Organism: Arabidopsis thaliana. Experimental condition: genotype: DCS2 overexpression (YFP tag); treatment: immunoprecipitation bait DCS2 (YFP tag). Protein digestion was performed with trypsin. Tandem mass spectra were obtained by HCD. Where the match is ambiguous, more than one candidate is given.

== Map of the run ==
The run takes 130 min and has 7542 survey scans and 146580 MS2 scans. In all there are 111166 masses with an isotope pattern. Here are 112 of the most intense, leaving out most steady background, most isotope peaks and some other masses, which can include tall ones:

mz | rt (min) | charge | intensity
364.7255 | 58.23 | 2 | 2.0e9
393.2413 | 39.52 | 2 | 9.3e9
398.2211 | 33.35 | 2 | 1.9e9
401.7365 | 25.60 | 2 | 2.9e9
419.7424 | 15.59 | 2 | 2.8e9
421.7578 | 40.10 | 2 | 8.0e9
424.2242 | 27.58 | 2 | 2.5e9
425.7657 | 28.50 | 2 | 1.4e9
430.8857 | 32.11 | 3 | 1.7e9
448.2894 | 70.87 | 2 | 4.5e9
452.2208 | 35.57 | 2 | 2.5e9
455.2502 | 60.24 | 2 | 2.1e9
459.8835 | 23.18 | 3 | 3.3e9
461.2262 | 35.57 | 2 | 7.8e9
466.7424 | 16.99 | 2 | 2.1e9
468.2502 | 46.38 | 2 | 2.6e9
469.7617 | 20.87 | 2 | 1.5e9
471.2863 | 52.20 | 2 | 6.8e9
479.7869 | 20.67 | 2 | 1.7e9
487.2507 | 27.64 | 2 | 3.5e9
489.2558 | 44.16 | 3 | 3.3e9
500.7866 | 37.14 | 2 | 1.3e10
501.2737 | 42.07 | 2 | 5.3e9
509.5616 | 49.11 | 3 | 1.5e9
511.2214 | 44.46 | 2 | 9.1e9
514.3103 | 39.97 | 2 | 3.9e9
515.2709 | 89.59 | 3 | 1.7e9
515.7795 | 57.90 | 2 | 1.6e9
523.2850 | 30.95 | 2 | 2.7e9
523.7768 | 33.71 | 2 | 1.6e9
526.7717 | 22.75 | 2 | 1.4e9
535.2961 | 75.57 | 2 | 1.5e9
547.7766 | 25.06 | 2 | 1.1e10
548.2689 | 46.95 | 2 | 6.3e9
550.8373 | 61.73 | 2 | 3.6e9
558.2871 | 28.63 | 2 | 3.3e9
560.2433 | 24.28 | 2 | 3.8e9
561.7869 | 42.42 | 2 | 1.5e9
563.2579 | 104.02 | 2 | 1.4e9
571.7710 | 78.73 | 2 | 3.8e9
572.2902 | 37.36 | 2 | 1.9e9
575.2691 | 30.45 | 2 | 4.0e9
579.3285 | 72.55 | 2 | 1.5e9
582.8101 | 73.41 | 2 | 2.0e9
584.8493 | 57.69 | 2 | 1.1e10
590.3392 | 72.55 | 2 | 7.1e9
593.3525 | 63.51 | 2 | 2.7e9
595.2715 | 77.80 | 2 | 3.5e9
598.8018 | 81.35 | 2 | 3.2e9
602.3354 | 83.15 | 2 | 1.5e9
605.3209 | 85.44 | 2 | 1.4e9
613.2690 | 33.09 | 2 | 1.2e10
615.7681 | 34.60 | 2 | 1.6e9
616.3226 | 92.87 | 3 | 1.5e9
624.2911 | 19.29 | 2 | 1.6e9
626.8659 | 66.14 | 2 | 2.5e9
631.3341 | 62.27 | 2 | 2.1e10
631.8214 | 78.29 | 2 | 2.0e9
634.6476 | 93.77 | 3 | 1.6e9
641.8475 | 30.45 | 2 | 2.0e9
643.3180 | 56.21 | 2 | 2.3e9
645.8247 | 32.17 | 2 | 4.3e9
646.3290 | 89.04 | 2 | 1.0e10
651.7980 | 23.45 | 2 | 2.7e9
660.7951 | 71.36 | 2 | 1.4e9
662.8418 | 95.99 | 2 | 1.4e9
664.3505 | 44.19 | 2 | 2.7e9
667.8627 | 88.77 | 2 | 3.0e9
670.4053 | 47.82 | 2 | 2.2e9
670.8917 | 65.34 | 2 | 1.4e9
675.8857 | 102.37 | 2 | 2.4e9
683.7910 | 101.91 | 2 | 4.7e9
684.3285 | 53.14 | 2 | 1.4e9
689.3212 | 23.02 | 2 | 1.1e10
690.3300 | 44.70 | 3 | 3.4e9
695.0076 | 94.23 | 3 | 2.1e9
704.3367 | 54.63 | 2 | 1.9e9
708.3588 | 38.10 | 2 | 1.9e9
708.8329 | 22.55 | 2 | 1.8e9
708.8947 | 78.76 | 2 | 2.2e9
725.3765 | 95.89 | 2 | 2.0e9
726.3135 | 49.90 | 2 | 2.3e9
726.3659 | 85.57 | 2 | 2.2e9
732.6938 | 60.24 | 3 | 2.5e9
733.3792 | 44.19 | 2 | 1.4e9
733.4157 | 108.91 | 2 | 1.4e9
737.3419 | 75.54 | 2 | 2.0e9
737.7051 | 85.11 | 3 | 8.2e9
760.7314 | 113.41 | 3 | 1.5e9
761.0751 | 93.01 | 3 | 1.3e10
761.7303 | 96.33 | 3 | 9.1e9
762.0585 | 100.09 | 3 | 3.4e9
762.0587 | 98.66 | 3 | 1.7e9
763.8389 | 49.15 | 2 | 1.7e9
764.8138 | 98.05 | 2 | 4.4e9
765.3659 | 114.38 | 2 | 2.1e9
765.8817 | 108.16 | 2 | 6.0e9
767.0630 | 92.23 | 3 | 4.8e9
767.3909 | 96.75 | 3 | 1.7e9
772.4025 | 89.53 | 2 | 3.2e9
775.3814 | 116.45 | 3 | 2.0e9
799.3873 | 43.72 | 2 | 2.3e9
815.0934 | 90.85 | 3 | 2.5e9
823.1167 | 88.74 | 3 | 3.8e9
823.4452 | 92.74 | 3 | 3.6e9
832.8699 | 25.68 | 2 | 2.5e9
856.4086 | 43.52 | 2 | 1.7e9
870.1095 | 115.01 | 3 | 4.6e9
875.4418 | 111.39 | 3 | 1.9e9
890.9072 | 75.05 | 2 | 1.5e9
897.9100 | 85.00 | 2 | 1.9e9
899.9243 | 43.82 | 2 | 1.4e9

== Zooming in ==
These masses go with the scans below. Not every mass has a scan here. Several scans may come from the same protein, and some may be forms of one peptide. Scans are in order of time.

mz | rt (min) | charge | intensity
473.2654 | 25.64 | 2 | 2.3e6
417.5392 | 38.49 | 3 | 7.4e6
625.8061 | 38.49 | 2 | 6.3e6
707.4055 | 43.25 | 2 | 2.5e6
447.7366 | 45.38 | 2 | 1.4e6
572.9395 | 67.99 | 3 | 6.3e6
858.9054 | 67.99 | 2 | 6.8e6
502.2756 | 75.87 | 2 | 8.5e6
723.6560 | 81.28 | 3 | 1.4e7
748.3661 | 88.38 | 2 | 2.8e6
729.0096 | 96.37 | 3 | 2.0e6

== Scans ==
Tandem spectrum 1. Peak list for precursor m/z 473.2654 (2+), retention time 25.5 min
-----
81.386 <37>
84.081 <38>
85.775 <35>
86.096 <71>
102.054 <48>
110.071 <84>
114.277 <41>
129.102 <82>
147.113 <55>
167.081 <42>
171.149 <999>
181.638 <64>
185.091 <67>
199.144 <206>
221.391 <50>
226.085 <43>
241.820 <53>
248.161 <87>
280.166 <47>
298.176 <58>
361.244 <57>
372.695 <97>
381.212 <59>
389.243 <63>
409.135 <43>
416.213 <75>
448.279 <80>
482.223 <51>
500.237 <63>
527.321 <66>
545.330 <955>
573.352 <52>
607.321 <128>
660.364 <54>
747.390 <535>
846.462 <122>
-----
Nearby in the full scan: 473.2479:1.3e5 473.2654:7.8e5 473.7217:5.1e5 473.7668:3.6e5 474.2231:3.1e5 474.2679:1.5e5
Potential peptides:
* VVSDPSLTK - 99%
Ions assigned: 84.08 -> imm K-NH3, 86.10 -> imm L/I, 129.10 -> y1-H2O, 147.11 -> y1, 167.08 -> internal-PS-H2O, 171.15 -> a2, 185.09 -> internal-PS, 199.14 -> b2, 248.16 -> y2, 280.17 -> internal-PSL-H2O, 298.18 -> internal-PSL, 361.24 -> y3, 448.28 -> y4, 527.32 -> y5-H2O, 545.33 -> y5, 660.36 -> y6, 747.39 -> y7, 846.46 -> y8

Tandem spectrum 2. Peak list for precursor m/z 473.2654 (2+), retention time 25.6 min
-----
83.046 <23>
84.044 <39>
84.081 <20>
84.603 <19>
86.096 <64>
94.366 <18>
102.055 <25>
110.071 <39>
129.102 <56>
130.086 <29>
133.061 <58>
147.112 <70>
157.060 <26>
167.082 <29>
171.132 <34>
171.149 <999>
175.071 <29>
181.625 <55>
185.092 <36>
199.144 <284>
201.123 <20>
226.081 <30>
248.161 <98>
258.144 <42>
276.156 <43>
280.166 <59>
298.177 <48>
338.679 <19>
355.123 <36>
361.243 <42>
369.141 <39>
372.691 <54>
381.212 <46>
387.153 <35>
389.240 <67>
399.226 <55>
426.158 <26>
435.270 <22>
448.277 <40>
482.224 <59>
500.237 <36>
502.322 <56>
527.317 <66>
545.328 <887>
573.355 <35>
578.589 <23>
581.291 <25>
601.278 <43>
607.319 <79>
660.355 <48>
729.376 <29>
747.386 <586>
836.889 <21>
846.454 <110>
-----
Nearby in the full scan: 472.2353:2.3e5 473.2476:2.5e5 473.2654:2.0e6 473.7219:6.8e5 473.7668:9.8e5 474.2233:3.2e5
The same precursor as scan 1 and at about the same time. Recurring here: scan 1's y1, y2, y3, y4, y5, y6, y7 and y8.
Potential peptides:
* VVSDPSLTK - 99%
Ions assigned: 84.08 -> imm K-NH3, 86.10 -> imm L/I, 129.10 -> y1-H2O, 130.09 -> y1-NH3, 147.11 -> y1, 167.08 -> internal-PS-H2O, 171.15 -> a2, 185.09 -> internal-PS, 199.14 -> b2, 201.12 -> internal-SL, 248.16 -> y2, 280.17 -> internal-PSL-H2O, 298.18 -> internal-PSL, 361.24 -> y3, 387.15 -> internal-SDPS, 448.28 -> y4, 527.32 -> y5-H2O, 545.33 -> y5, 660.36 -> y6, 729.38 -> y7-H2O, 747.39 -> y7, 846.45 -> y8

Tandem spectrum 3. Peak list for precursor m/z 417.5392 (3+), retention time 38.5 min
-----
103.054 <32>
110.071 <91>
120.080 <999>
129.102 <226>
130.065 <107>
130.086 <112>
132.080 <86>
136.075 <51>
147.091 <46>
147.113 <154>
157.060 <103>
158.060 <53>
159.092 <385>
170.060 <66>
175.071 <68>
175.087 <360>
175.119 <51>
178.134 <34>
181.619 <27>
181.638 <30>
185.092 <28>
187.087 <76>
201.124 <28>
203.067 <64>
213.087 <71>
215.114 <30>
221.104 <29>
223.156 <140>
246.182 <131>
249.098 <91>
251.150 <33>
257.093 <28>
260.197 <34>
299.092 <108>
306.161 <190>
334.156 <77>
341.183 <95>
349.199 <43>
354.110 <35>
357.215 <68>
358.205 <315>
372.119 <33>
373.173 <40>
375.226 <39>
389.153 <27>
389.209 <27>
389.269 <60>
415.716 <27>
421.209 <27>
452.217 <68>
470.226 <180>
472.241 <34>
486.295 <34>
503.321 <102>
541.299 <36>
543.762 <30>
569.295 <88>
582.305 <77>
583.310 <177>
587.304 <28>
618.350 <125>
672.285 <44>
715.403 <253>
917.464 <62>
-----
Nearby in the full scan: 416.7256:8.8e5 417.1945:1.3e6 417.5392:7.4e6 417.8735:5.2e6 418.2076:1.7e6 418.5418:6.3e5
Potential peptides:
* FWSDPDKEVK - 99%
Ions assigned: 120.08 -> imm F, 129.10 -> y1-H2O, 130.09 -> y1-NH3, 147.11 -> y1, 159.09 -> imm W, 175.07 -> internal-SD-CO, 185.09 -> internal-DP-CO, 203.07 -> internal-SD, 213.09 -> internal-DP, 246.18 -> y2, 306.16 -> a2, 334.16 -> b2, 341.18 -> internal-PDK, 349.20 -> y6-H2O^2, 357.22 -> y3-H2O, 358.21 -> y6^2, 373.17 -> internal-DKE, 375.23 -> y3, 415.72 -> y7^2, 470.23 -> internal-PDKE, 472.24 -> internal-DKEV, 486.30 -> y4-NH3, 503.32 -> y4, 543.76 -> y9-NH3^2, 569.30 -> internal-PDKEV, 618.35 -> y5, 715.40 -> y6, 917.46 -> y8

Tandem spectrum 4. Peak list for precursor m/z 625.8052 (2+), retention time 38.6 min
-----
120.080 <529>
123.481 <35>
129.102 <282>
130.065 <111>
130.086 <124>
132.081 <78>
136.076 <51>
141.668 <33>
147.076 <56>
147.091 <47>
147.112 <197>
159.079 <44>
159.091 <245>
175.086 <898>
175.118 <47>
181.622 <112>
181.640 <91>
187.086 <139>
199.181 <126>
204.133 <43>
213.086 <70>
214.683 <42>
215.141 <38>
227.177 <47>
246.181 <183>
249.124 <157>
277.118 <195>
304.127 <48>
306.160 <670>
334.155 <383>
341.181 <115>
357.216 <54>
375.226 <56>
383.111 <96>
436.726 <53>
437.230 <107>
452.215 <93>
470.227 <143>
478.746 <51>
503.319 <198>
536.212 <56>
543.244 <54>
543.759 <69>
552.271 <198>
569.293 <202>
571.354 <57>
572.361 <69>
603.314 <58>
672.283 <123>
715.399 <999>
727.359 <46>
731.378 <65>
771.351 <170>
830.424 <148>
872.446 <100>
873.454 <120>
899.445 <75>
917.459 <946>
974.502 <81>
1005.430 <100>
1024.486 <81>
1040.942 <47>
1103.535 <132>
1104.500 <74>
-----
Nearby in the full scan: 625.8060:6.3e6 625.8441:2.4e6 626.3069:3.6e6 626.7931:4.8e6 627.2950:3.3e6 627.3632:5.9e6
Same neutral mass as scan 3, at another charge and at about the same time. Recurring here: scan 3's b2, y1, y2, y3, y4, y6 and y8.
Potential peptides:
* FWSDPDKEVK - 99%
Ions assigned: 120.08 -> imm F, 129.10 -> y1-H2O, 130.09 -> y1-NH3, 147.11 -> y1, 159.09 -> imm W, 213.09 -> internal-DP, 246.18 -> y2, 306.16 -> a2, 334.16 -> b2, 341.18 -> internal-PDK, 357.22 -> y3-H2O, 375.23 -> y3, 470.23 -> internal-PDKE, 503.32 -> y4, 536.21 -> b4, 543.76 -> y9-NH3^2, 552.27 -> y9^2, 569.29 -> internal-PDKEV, 715.40 -> y6, 830.42 -> y7, 899.45 -> y8-H2O, 917.46 -> y8, 1005.43 -> b8, 1103.54 -> y9, 1104.50 -> b9

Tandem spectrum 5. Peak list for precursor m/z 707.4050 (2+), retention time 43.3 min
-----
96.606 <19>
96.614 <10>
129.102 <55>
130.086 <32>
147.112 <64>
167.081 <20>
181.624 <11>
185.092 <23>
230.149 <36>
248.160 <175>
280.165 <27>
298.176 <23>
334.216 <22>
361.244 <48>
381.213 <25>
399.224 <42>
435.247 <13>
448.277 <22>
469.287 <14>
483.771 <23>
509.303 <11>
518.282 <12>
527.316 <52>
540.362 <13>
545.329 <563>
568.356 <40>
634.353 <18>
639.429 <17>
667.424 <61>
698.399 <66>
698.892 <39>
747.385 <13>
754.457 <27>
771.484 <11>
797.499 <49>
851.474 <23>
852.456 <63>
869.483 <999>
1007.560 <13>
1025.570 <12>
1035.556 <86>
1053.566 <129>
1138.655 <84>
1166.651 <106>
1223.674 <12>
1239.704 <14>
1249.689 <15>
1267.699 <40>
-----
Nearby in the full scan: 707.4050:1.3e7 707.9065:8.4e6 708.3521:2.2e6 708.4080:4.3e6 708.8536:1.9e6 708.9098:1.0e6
Relative to scan 1, the neutral mass is about 468.28 Da heavier. The peaks in common include that scan's y1, y2, y3, y4, y5 and y7. Shifted by that mass: scan 1's b2 to 667.42 (b6 here).
Potential peptides:
* RLAQVVSDPSLTK - 99%
Ions assigned: 129.10 -> y1-H2O, 130.09 -> y1-NH3, 147.11 -> y1, 167.08 -> internal-PS-H2O, 185.09 -> internal-PS, 230.15 -> y2-H2O, 248.16 -> y2, 280.17 -> internal-PSL-H2O, 298.18 -> internal-PSL, 334.22 -> b6^2, 361.24 -> y3, 399.22 -> internal-PSLT, 435.25 -> b8^2, 448.28 -> y4, 469.29 -> b4, 483.77 -> b9^2, 518.28 -> b10-H2O^2, 527.32 -> y5-H2O, 540.36 -> a5, 545.33 -> y5, 568.36 -> b5, 634.35 -> b12^2, 639.43 -> a6, 667.42 -> b6, 698.40 -> precursor-H2O^2, 698.89 -> precursor-NH3^2, 747.39 -> y7, 754.46 -> b7, 851.47 -> b8-H2O, 852.46 -> b8-NH3, 869.48 -> b8, 1025.57 -> a10, 1035.56 -> b10-H2O, 1053.57 -> b10, 1138.66 -> a11, 1166.65 -> b11, 1239.70 -> a12, 1249.69 -> b12-H2O, 1267.70 -> b12

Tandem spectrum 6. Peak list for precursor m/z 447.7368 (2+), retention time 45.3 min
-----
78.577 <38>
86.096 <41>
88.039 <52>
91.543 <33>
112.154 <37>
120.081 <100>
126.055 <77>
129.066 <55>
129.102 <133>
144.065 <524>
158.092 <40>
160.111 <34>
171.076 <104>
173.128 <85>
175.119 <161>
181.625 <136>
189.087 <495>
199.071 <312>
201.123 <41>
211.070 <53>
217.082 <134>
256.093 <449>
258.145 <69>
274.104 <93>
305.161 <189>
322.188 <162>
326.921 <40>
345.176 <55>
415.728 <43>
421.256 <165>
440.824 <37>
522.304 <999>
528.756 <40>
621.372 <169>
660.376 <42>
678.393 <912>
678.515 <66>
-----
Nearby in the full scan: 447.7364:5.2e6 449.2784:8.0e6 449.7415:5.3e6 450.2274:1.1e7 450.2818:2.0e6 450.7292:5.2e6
Potential peptides:
* DTGVTVFR - 99%
Ions assigned: 88.04 -> a1, 120.08 -> imm F, 158.09 -> y1-NH3, 173.13 -> internal-VT-CO, 175.12 -> y1, 189.09 -> a2, 199.07 -> b2-H2O, 201.12 -> internal-VT, 217.08 -> b2, 256.09 -> b3-H2O, 258.15 -> internal-TGV, 274.10 -> b3, 305.16 -> y2-NH3, 322.19 -> y2, 421.26 -> y3, 522.30 -> y4, 621.37 -> y5, 678.39 -> y6

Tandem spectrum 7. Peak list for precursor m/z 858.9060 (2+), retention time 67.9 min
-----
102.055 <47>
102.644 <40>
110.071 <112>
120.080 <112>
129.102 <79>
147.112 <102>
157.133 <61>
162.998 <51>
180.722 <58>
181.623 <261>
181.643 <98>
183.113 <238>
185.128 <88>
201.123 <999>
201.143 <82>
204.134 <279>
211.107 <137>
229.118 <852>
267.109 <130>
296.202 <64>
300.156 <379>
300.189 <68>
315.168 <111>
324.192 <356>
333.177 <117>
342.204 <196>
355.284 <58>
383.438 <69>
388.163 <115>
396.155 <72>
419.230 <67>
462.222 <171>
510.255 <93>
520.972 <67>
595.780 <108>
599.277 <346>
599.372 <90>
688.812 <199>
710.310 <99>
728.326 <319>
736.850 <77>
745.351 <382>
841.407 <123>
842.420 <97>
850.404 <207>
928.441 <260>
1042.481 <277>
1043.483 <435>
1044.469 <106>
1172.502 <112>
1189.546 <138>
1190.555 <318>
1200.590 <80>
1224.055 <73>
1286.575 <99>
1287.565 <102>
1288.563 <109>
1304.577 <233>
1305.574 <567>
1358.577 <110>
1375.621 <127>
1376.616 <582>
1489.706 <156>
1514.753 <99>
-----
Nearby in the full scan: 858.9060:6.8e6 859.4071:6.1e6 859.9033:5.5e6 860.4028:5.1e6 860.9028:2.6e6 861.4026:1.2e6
Potential peptides:
* EVLADFNSIEHEEGK - 99%
Ions assigned: 102.06 -> a1, 110.07 -> imm H, 120.08 -> imm F, 129.10 -> y1-H2O, 147.11 -> y1, 157.13 -> internal-LA-CO, 185.13 -> internal-LA, 201.12 -> a2, 204.13 -> y2, 211.11 -> b2-H2O, 229.12 -> b2, 267.11 -> internal-EH, 300.16 -> internal-LAD, 315.17 -> y3-H2O, 324.19 -> b3-H2O, 333.18 -> y3, 342.20 -> b3, 396.16 -> internal-EHE, 462.22 -> y4, 510.26 -> b5-H2O, 599.28 -> y5, 710.31 -> y6-H2O, 728.33 -> y6, 841.41 -> y7, 850.40 -> precursor-NH3^2, 928.44 -> y8, 1042.48 -> y9, 1172.50 -> y10-NH3, 1189.55 -> y10, 1286.58 -> y11-H2O, 1287.57 -> y11-NH3, 1288.56 -> y11-NH3 isotope, 1304.58 -> y11, 1358.58 -> y12-NH3, 1375.62 -> y12

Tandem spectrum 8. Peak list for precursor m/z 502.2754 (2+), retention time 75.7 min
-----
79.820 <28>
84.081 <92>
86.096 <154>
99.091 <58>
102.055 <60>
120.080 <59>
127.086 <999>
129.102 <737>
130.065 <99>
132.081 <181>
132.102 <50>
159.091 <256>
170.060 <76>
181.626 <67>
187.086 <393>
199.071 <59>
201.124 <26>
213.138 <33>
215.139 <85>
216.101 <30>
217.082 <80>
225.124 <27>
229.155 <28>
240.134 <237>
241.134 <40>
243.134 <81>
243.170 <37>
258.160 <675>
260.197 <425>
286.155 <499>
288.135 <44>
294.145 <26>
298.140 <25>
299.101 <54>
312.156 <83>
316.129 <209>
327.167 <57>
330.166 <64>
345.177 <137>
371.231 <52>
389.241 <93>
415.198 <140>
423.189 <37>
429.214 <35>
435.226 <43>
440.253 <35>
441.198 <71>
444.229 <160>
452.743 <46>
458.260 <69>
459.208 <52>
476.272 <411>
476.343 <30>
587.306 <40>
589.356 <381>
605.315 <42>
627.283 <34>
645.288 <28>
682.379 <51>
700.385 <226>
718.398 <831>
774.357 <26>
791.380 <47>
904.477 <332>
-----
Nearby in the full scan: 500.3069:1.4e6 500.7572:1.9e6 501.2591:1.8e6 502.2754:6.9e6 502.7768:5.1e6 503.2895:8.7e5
Potential peptides:
* VWEISEKL - 99%
Ions assigned: 84.08 -> imm K-NH3, 86.10 -> imm L/I, 102.06 -> imm E, 132.10 -> y1, 159.09 -> imm W, 199.07 -> internal-SE-H2O, 201.12 -> internal-IS, 215.14 -> internal-EI-CO, 217.08 -> internal-SE, 225.12 -> internal-EI-H2O, 243.13 -> internal-EI, 243.17 -> y2-NH3, 258.16 -> a2, 260.20 -> y2, 286.16 -> b2, 288.14 -> internal-WE-CO, 312.16 -> internal-EIS-H2O, 316.13 -> internal-WE, 327.17 -> internal-SEK-H2O, 330.17 -> internal-EIS, 345.18 -> internal-SEK, 371.23 -> y3-H2O, 389.24 -> y3, 415.20 -> b3, 429.21 -> internal-WEI, 444.23 -> y7-NH3^2, 452.74 -> y7^2, 458.26 -> y4-H2O, 459.21 -> internal-EISE, 476.27 -> y4, 589.36 -> y5, 700.39 -> y6-H2O, 718.40 -> y6, 904.48 -> y7

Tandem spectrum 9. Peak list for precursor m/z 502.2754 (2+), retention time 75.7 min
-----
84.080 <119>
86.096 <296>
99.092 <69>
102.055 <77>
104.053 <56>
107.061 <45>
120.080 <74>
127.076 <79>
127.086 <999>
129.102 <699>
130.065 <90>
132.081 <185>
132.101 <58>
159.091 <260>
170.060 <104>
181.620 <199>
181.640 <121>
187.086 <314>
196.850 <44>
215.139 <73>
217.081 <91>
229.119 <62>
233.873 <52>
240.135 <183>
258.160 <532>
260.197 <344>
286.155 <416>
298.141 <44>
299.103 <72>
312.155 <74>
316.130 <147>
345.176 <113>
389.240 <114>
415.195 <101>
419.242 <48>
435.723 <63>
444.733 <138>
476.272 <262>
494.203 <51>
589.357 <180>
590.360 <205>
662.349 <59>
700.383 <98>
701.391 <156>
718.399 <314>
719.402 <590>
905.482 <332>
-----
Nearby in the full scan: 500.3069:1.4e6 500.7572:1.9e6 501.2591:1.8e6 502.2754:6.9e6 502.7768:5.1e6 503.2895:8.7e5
The same precursor as scan 8 and at about the same time. Recurring here: that scan's b2, b3, y1, y2, y3, y4, y5 and y6.
Potential peptides:
* VWEISEKL - 99%
Ions assigned: 84.08 -> imm K-NH3, 86.10 -> imm L/I, 102.06 -> imm E, 132.10 -> y1, 159.09 -> imm W, 258.16 -> a2, 260.20 -> y2, 286.16 -> b2, 345.18 -> internal-SEK, 389.24 -> y3, 415.20 -> b3, 476.27 -> y4, 589.36 -> y5, 700.38 -> y6-H2O, 718.40 -> y6

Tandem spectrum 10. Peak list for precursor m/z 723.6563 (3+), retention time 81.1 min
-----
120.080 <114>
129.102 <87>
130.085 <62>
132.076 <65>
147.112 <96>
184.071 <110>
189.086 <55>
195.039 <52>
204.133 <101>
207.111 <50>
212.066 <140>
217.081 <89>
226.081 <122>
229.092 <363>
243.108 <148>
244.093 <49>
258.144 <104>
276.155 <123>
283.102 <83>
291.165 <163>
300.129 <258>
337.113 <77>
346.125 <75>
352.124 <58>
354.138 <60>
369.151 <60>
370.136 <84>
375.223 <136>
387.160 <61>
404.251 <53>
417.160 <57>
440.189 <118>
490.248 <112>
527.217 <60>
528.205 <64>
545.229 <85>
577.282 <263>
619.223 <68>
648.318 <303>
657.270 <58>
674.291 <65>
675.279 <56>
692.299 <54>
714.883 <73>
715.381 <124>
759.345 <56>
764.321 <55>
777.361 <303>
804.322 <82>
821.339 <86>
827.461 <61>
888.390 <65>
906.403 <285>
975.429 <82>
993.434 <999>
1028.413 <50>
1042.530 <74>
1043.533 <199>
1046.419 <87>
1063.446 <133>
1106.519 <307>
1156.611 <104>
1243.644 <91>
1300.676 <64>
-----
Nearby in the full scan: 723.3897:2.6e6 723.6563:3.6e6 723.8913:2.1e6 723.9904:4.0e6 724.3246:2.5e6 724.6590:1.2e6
Potential peptides:
* NNASASFENQLSEEASDVEK - 99%
Ions assigned: 120.08 -> imm F, 129.10 -> y1-H2O, 130.09 -> y1-NH3, 147.11 -> y1, 189.09 -> internal-SE-CO, 212.07 -> b2-NH3, 217.08 -> internal-SE, 226.08 -> internal-EN-H2O, 229.09 -> b2, 243.11 -> internal-NQ, 244.09 -> internal-EN, 258.14 -> y2-H2O, 276.16 -> y2, 283.10 -> b3-NH3, 300.13 -> b3, 346.13 -> internal-SEE, 369.15 -> b4-H2O, 370.14 -> b4-NH3, 375.22 -> y3, 387.16 -> b4, 417.16 -> internal-SEEA, 440.19 -> b5-H2O, 490.25 -> y4, 527.22 -> b6-H2O, 528.21 -> b6-NH3, 545.23 -> b6, 577.28 -> y5, 648.32 -> y6, 674.29 -> b7-H2O, 692.30 -> b7, 759.35 -> y7-H2O, 777.36 -> y7, 821.34 -> b8, 888.39 -> y8-H2O, 906.40 -> y8, 975.43 -> y9-H2O, 993.43 -> y9, 1046.42 -> b10-NH3, 1063.45 -> b10, 1106.52 -> y10

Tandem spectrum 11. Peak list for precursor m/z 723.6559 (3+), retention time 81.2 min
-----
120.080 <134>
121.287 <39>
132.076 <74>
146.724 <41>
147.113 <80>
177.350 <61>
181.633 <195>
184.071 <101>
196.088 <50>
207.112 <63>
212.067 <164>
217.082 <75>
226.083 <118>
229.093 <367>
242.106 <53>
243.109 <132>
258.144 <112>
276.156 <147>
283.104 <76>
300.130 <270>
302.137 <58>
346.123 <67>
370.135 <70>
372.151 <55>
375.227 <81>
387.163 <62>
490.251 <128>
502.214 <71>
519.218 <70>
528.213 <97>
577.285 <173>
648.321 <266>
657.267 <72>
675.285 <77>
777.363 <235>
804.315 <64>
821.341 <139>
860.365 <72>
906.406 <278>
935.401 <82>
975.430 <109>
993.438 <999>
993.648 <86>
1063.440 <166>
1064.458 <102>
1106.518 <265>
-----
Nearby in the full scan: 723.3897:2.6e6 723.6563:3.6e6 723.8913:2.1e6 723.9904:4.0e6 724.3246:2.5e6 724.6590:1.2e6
The same precursor as scan 10 and at about the same time. Shared peaks include scan 10's y3, y4, y5, y6, y7, y8, y9 and y10.
Potential peptides:
* NNASASFENQLSEEASDVEK - 99%
Ions assigned: 120.08 -> imm F, 147.11 -> y1, 212.07 -> b2-NH3, 217.08 -> internal-SE, 229.09 -> b2, 243.11 -> internal-NQ, 258.14 -> y2-H2O, 276.16 -> y2, 283.10 -> b3-NH3, 300.13 -> b3, 302.14 -> internal-SDV, 346.12 -> internal-SEE, 370.14 -> b4-NH3, 372.15 -> internal-ENQ, 375.23 -> y3, 387.16 -> b4, 490.25 -> y4, 519.22 -> internal-FENQ, 577.29 -> y5, 648.32 -> y6, 777.36 -> y7, 804.32 -> b8-NH3, 821.34 -> b8, 906.41 -> y8, 975.43 -> y9-H2O, 993.44 -> y9, 1063.44 -> b10, 1106.52 -> y10

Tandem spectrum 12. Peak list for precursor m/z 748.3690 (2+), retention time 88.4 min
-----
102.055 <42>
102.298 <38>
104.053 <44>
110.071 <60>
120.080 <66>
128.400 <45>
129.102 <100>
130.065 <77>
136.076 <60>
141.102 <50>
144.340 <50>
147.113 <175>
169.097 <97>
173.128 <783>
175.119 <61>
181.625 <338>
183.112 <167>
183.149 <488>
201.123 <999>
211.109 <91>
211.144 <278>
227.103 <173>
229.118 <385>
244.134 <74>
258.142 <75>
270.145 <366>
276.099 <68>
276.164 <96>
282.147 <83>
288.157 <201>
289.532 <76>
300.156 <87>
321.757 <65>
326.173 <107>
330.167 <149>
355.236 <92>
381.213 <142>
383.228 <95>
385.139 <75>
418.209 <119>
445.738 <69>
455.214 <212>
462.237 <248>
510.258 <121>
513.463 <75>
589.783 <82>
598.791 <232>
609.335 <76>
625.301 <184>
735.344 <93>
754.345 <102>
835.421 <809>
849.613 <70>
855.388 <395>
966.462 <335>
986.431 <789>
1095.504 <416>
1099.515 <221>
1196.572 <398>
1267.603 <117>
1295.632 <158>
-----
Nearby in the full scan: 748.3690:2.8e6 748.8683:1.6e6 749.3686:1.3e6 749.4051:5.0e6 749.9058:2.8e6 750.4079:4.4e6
Potential peptides:
* SLSIEMPEVEFSK - 85%
Ions assigned: 102.06 -> imm E, 104.05 -> imm M, 120.08 -> imm F, 129.10 -> y1-H2O, 147.11 -> y1, 173.13 -> a2, 183.11 -> b2-H2O, 201.12 -> b2, 211.11 -> internal-EV-H2O, 227.10 -> internal-PE, 229.12 -> internal-EV, 270.15 -> b3-H2O, 288.16 -> b3, 326.17 -> internal-PEV, 330.17 -> internal-SIE, 381.21 -> y3, 383.23 -> b4-H2O, 418.21 -> y7^2, 455.21 -> internal-PEVE, 510.26 -> y4, 609.34 -> y5, 835.42 -> y7, 966.46 -> y8, 1095.50 -> y9, 1295.63 -> y11

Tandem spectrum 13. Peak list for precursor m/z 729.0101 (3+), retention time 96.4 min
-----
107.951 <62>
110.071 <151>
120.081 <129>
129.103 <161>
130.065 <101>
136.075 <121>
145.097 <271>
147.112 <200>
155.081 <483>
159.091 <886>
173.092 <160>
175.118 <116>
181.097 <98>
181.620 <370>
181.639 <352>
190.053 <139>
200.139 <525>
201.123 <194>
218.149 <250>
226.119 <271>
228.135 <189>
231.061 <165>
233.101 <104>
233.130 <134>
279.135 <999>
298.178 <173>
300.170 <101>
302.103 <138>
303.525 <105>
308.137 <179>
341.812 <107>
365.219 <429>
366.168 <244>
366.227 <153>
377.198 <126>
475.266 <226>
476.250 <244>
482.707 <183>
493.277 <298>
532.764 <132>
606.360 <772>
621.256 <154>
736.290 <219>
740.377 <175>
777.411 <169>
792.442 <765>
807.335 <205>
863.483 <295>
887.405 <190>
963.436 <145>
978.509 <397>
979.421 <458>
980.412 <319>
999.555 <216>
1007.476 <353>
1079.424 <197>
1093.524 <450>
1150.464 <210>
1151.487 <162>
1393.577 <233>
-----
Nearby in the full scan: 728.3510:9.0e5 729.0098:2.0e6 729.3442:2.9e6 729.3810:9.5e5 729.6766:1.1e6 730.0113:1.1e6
Potential peptides:
* ATAPAHAEDDLDDAWLQFAK - 99%
Ions assigned: 110.07 -> imm H, 120.08 -> imm F, 129.10 -> y1-H2O, 145.10 -> a2, 147.11 -> y1, 155.08 -> b2-H2O, 159.09 -> imm W, 173.09 -> b2, 200.14 -> y2-H2O, 201.12 -> y2-NH3, 218.15 -> y2, 226.12 -> b3-H2O, 231.06 -> internal-DD, 300.17 -> internal-WL, 365.22 -> y3, 475.27 -> y4-H2O, 476.25 -> y4-NH3, 493.28 -> y4, 606.36 -> y5, 792.44 -> y6, 863.48 -> y7, 887.41 -> y15^2, 978.51 -> y8, 979.42 -> b10, 1093.52 -> y9, 1393.58 -> b14

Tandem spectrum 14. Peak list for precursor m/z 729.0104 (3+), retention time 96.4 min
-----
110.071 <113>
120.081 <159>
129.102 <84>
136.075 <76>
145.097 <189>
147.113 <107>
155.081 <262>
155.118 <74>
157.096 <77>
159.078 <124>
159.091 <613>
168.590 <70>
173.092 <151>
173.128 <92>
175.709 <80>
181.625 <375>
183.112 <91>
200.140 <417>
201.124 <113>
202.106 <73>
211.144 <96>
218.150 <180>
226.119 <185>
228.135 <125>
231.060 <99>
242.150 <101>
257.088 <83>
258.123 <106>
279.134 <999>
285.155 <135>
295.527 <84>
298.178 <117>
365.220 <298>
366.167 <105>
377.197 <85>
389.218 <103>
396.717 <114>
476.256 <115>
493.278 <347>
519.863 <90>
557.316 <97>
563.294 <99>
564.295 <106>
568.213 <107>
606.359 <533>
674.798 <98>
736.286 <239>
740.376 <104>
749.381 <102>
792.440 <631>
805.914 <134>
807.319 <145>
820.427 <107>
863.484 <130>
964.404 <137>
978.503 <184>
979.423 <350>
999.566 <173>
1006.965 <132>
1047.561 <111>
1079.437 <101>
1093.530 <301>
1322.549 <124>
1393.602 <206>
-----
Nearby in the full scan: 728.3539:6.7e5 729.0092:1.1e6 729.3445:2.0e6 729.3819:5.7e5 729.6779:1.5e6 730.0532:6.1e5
Same precursor as scan 13 and at about the same time. Shared peaks include scan 13's y2, y3, y4, y5, y6, y7, y8 and y9.
Potential peptides:
* ATAPAHAEDDLDDAWLQFAK - 99%
Ions assigned: 110.07 -> imm H, 120.08 -> imm F, 129.10 -> y1-H2O, 145.10 -> a2, 147.11 -> y1, 155.08 -> b2-H2O, 159.09 -> imm W, 173.09 -> b2, 183.11 -> y3^2, 200.14 -> y2-H2O, 201.12 -> y2-NH3, 218.15 -> y2, 226.12 -> b3-H2O, 231.06 -> internal-DD, 242.15 -> internal-LQ, 258.12 -> internal-AW, 365.22 -> y3, 389.22 -> internal-LQF, 476.26 -> y4-NH3, 493.28 -> y4, 606.36 -> y5, 792.44 -> y6, 863.48 -> y7, 978.50 -> y8, 979.42 -> b10, 1006.97 -> y18^2, 1093.53 -> y9, 1322.55 -> b13, 1393.60 -> b14

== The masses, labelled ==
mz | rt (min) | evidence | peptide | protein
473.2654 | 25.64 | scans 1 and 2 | VVSDPSLTK | PORB
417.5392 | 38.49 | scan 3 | FWSDPDKEVK | SFR2
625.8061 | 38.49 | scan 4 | FWSDPDKEVK | SFR2
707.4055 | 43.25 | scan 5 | RLAQVVSDPSLTK | PORB
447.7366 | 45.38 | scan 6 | DTGVTVFR | SFR2
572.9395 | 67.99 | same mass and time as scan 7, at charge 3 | EVLADFNSIEHEEGK | SFR2
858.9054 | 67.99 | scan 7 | EVLADFNSIEHEEGK | SFR2
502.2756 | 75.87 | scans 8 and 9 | VWEISEKL | PORB
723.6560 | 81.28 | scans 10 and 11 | NNASASFENQLSEEASDVEK | PORB
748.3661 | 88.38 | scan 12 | SLSIEMPEVEFSK | -
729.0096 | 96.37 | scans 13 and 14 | ATAPAHAEDDLDDAWLQFAK | SFR2

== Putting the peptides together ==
- Scans 1, 2, 5, 8, 9, 10 and 11: 4 peptides of Protochlorophyllide reductase B, chloroplastic (PORB, P21218). These scans cover residues 347-359, 367-386 and 390-397 of its 401 residues.
- Scans 3, 4, 6, 7, 13 and 14: 4 peptides of Galactolipid galactosyltransferase SFR2, chloroplastic (SFR2, Q93Y07). These scans cover residues 46-60, 66-85, 153-162 and 166-173 of its 622 residues.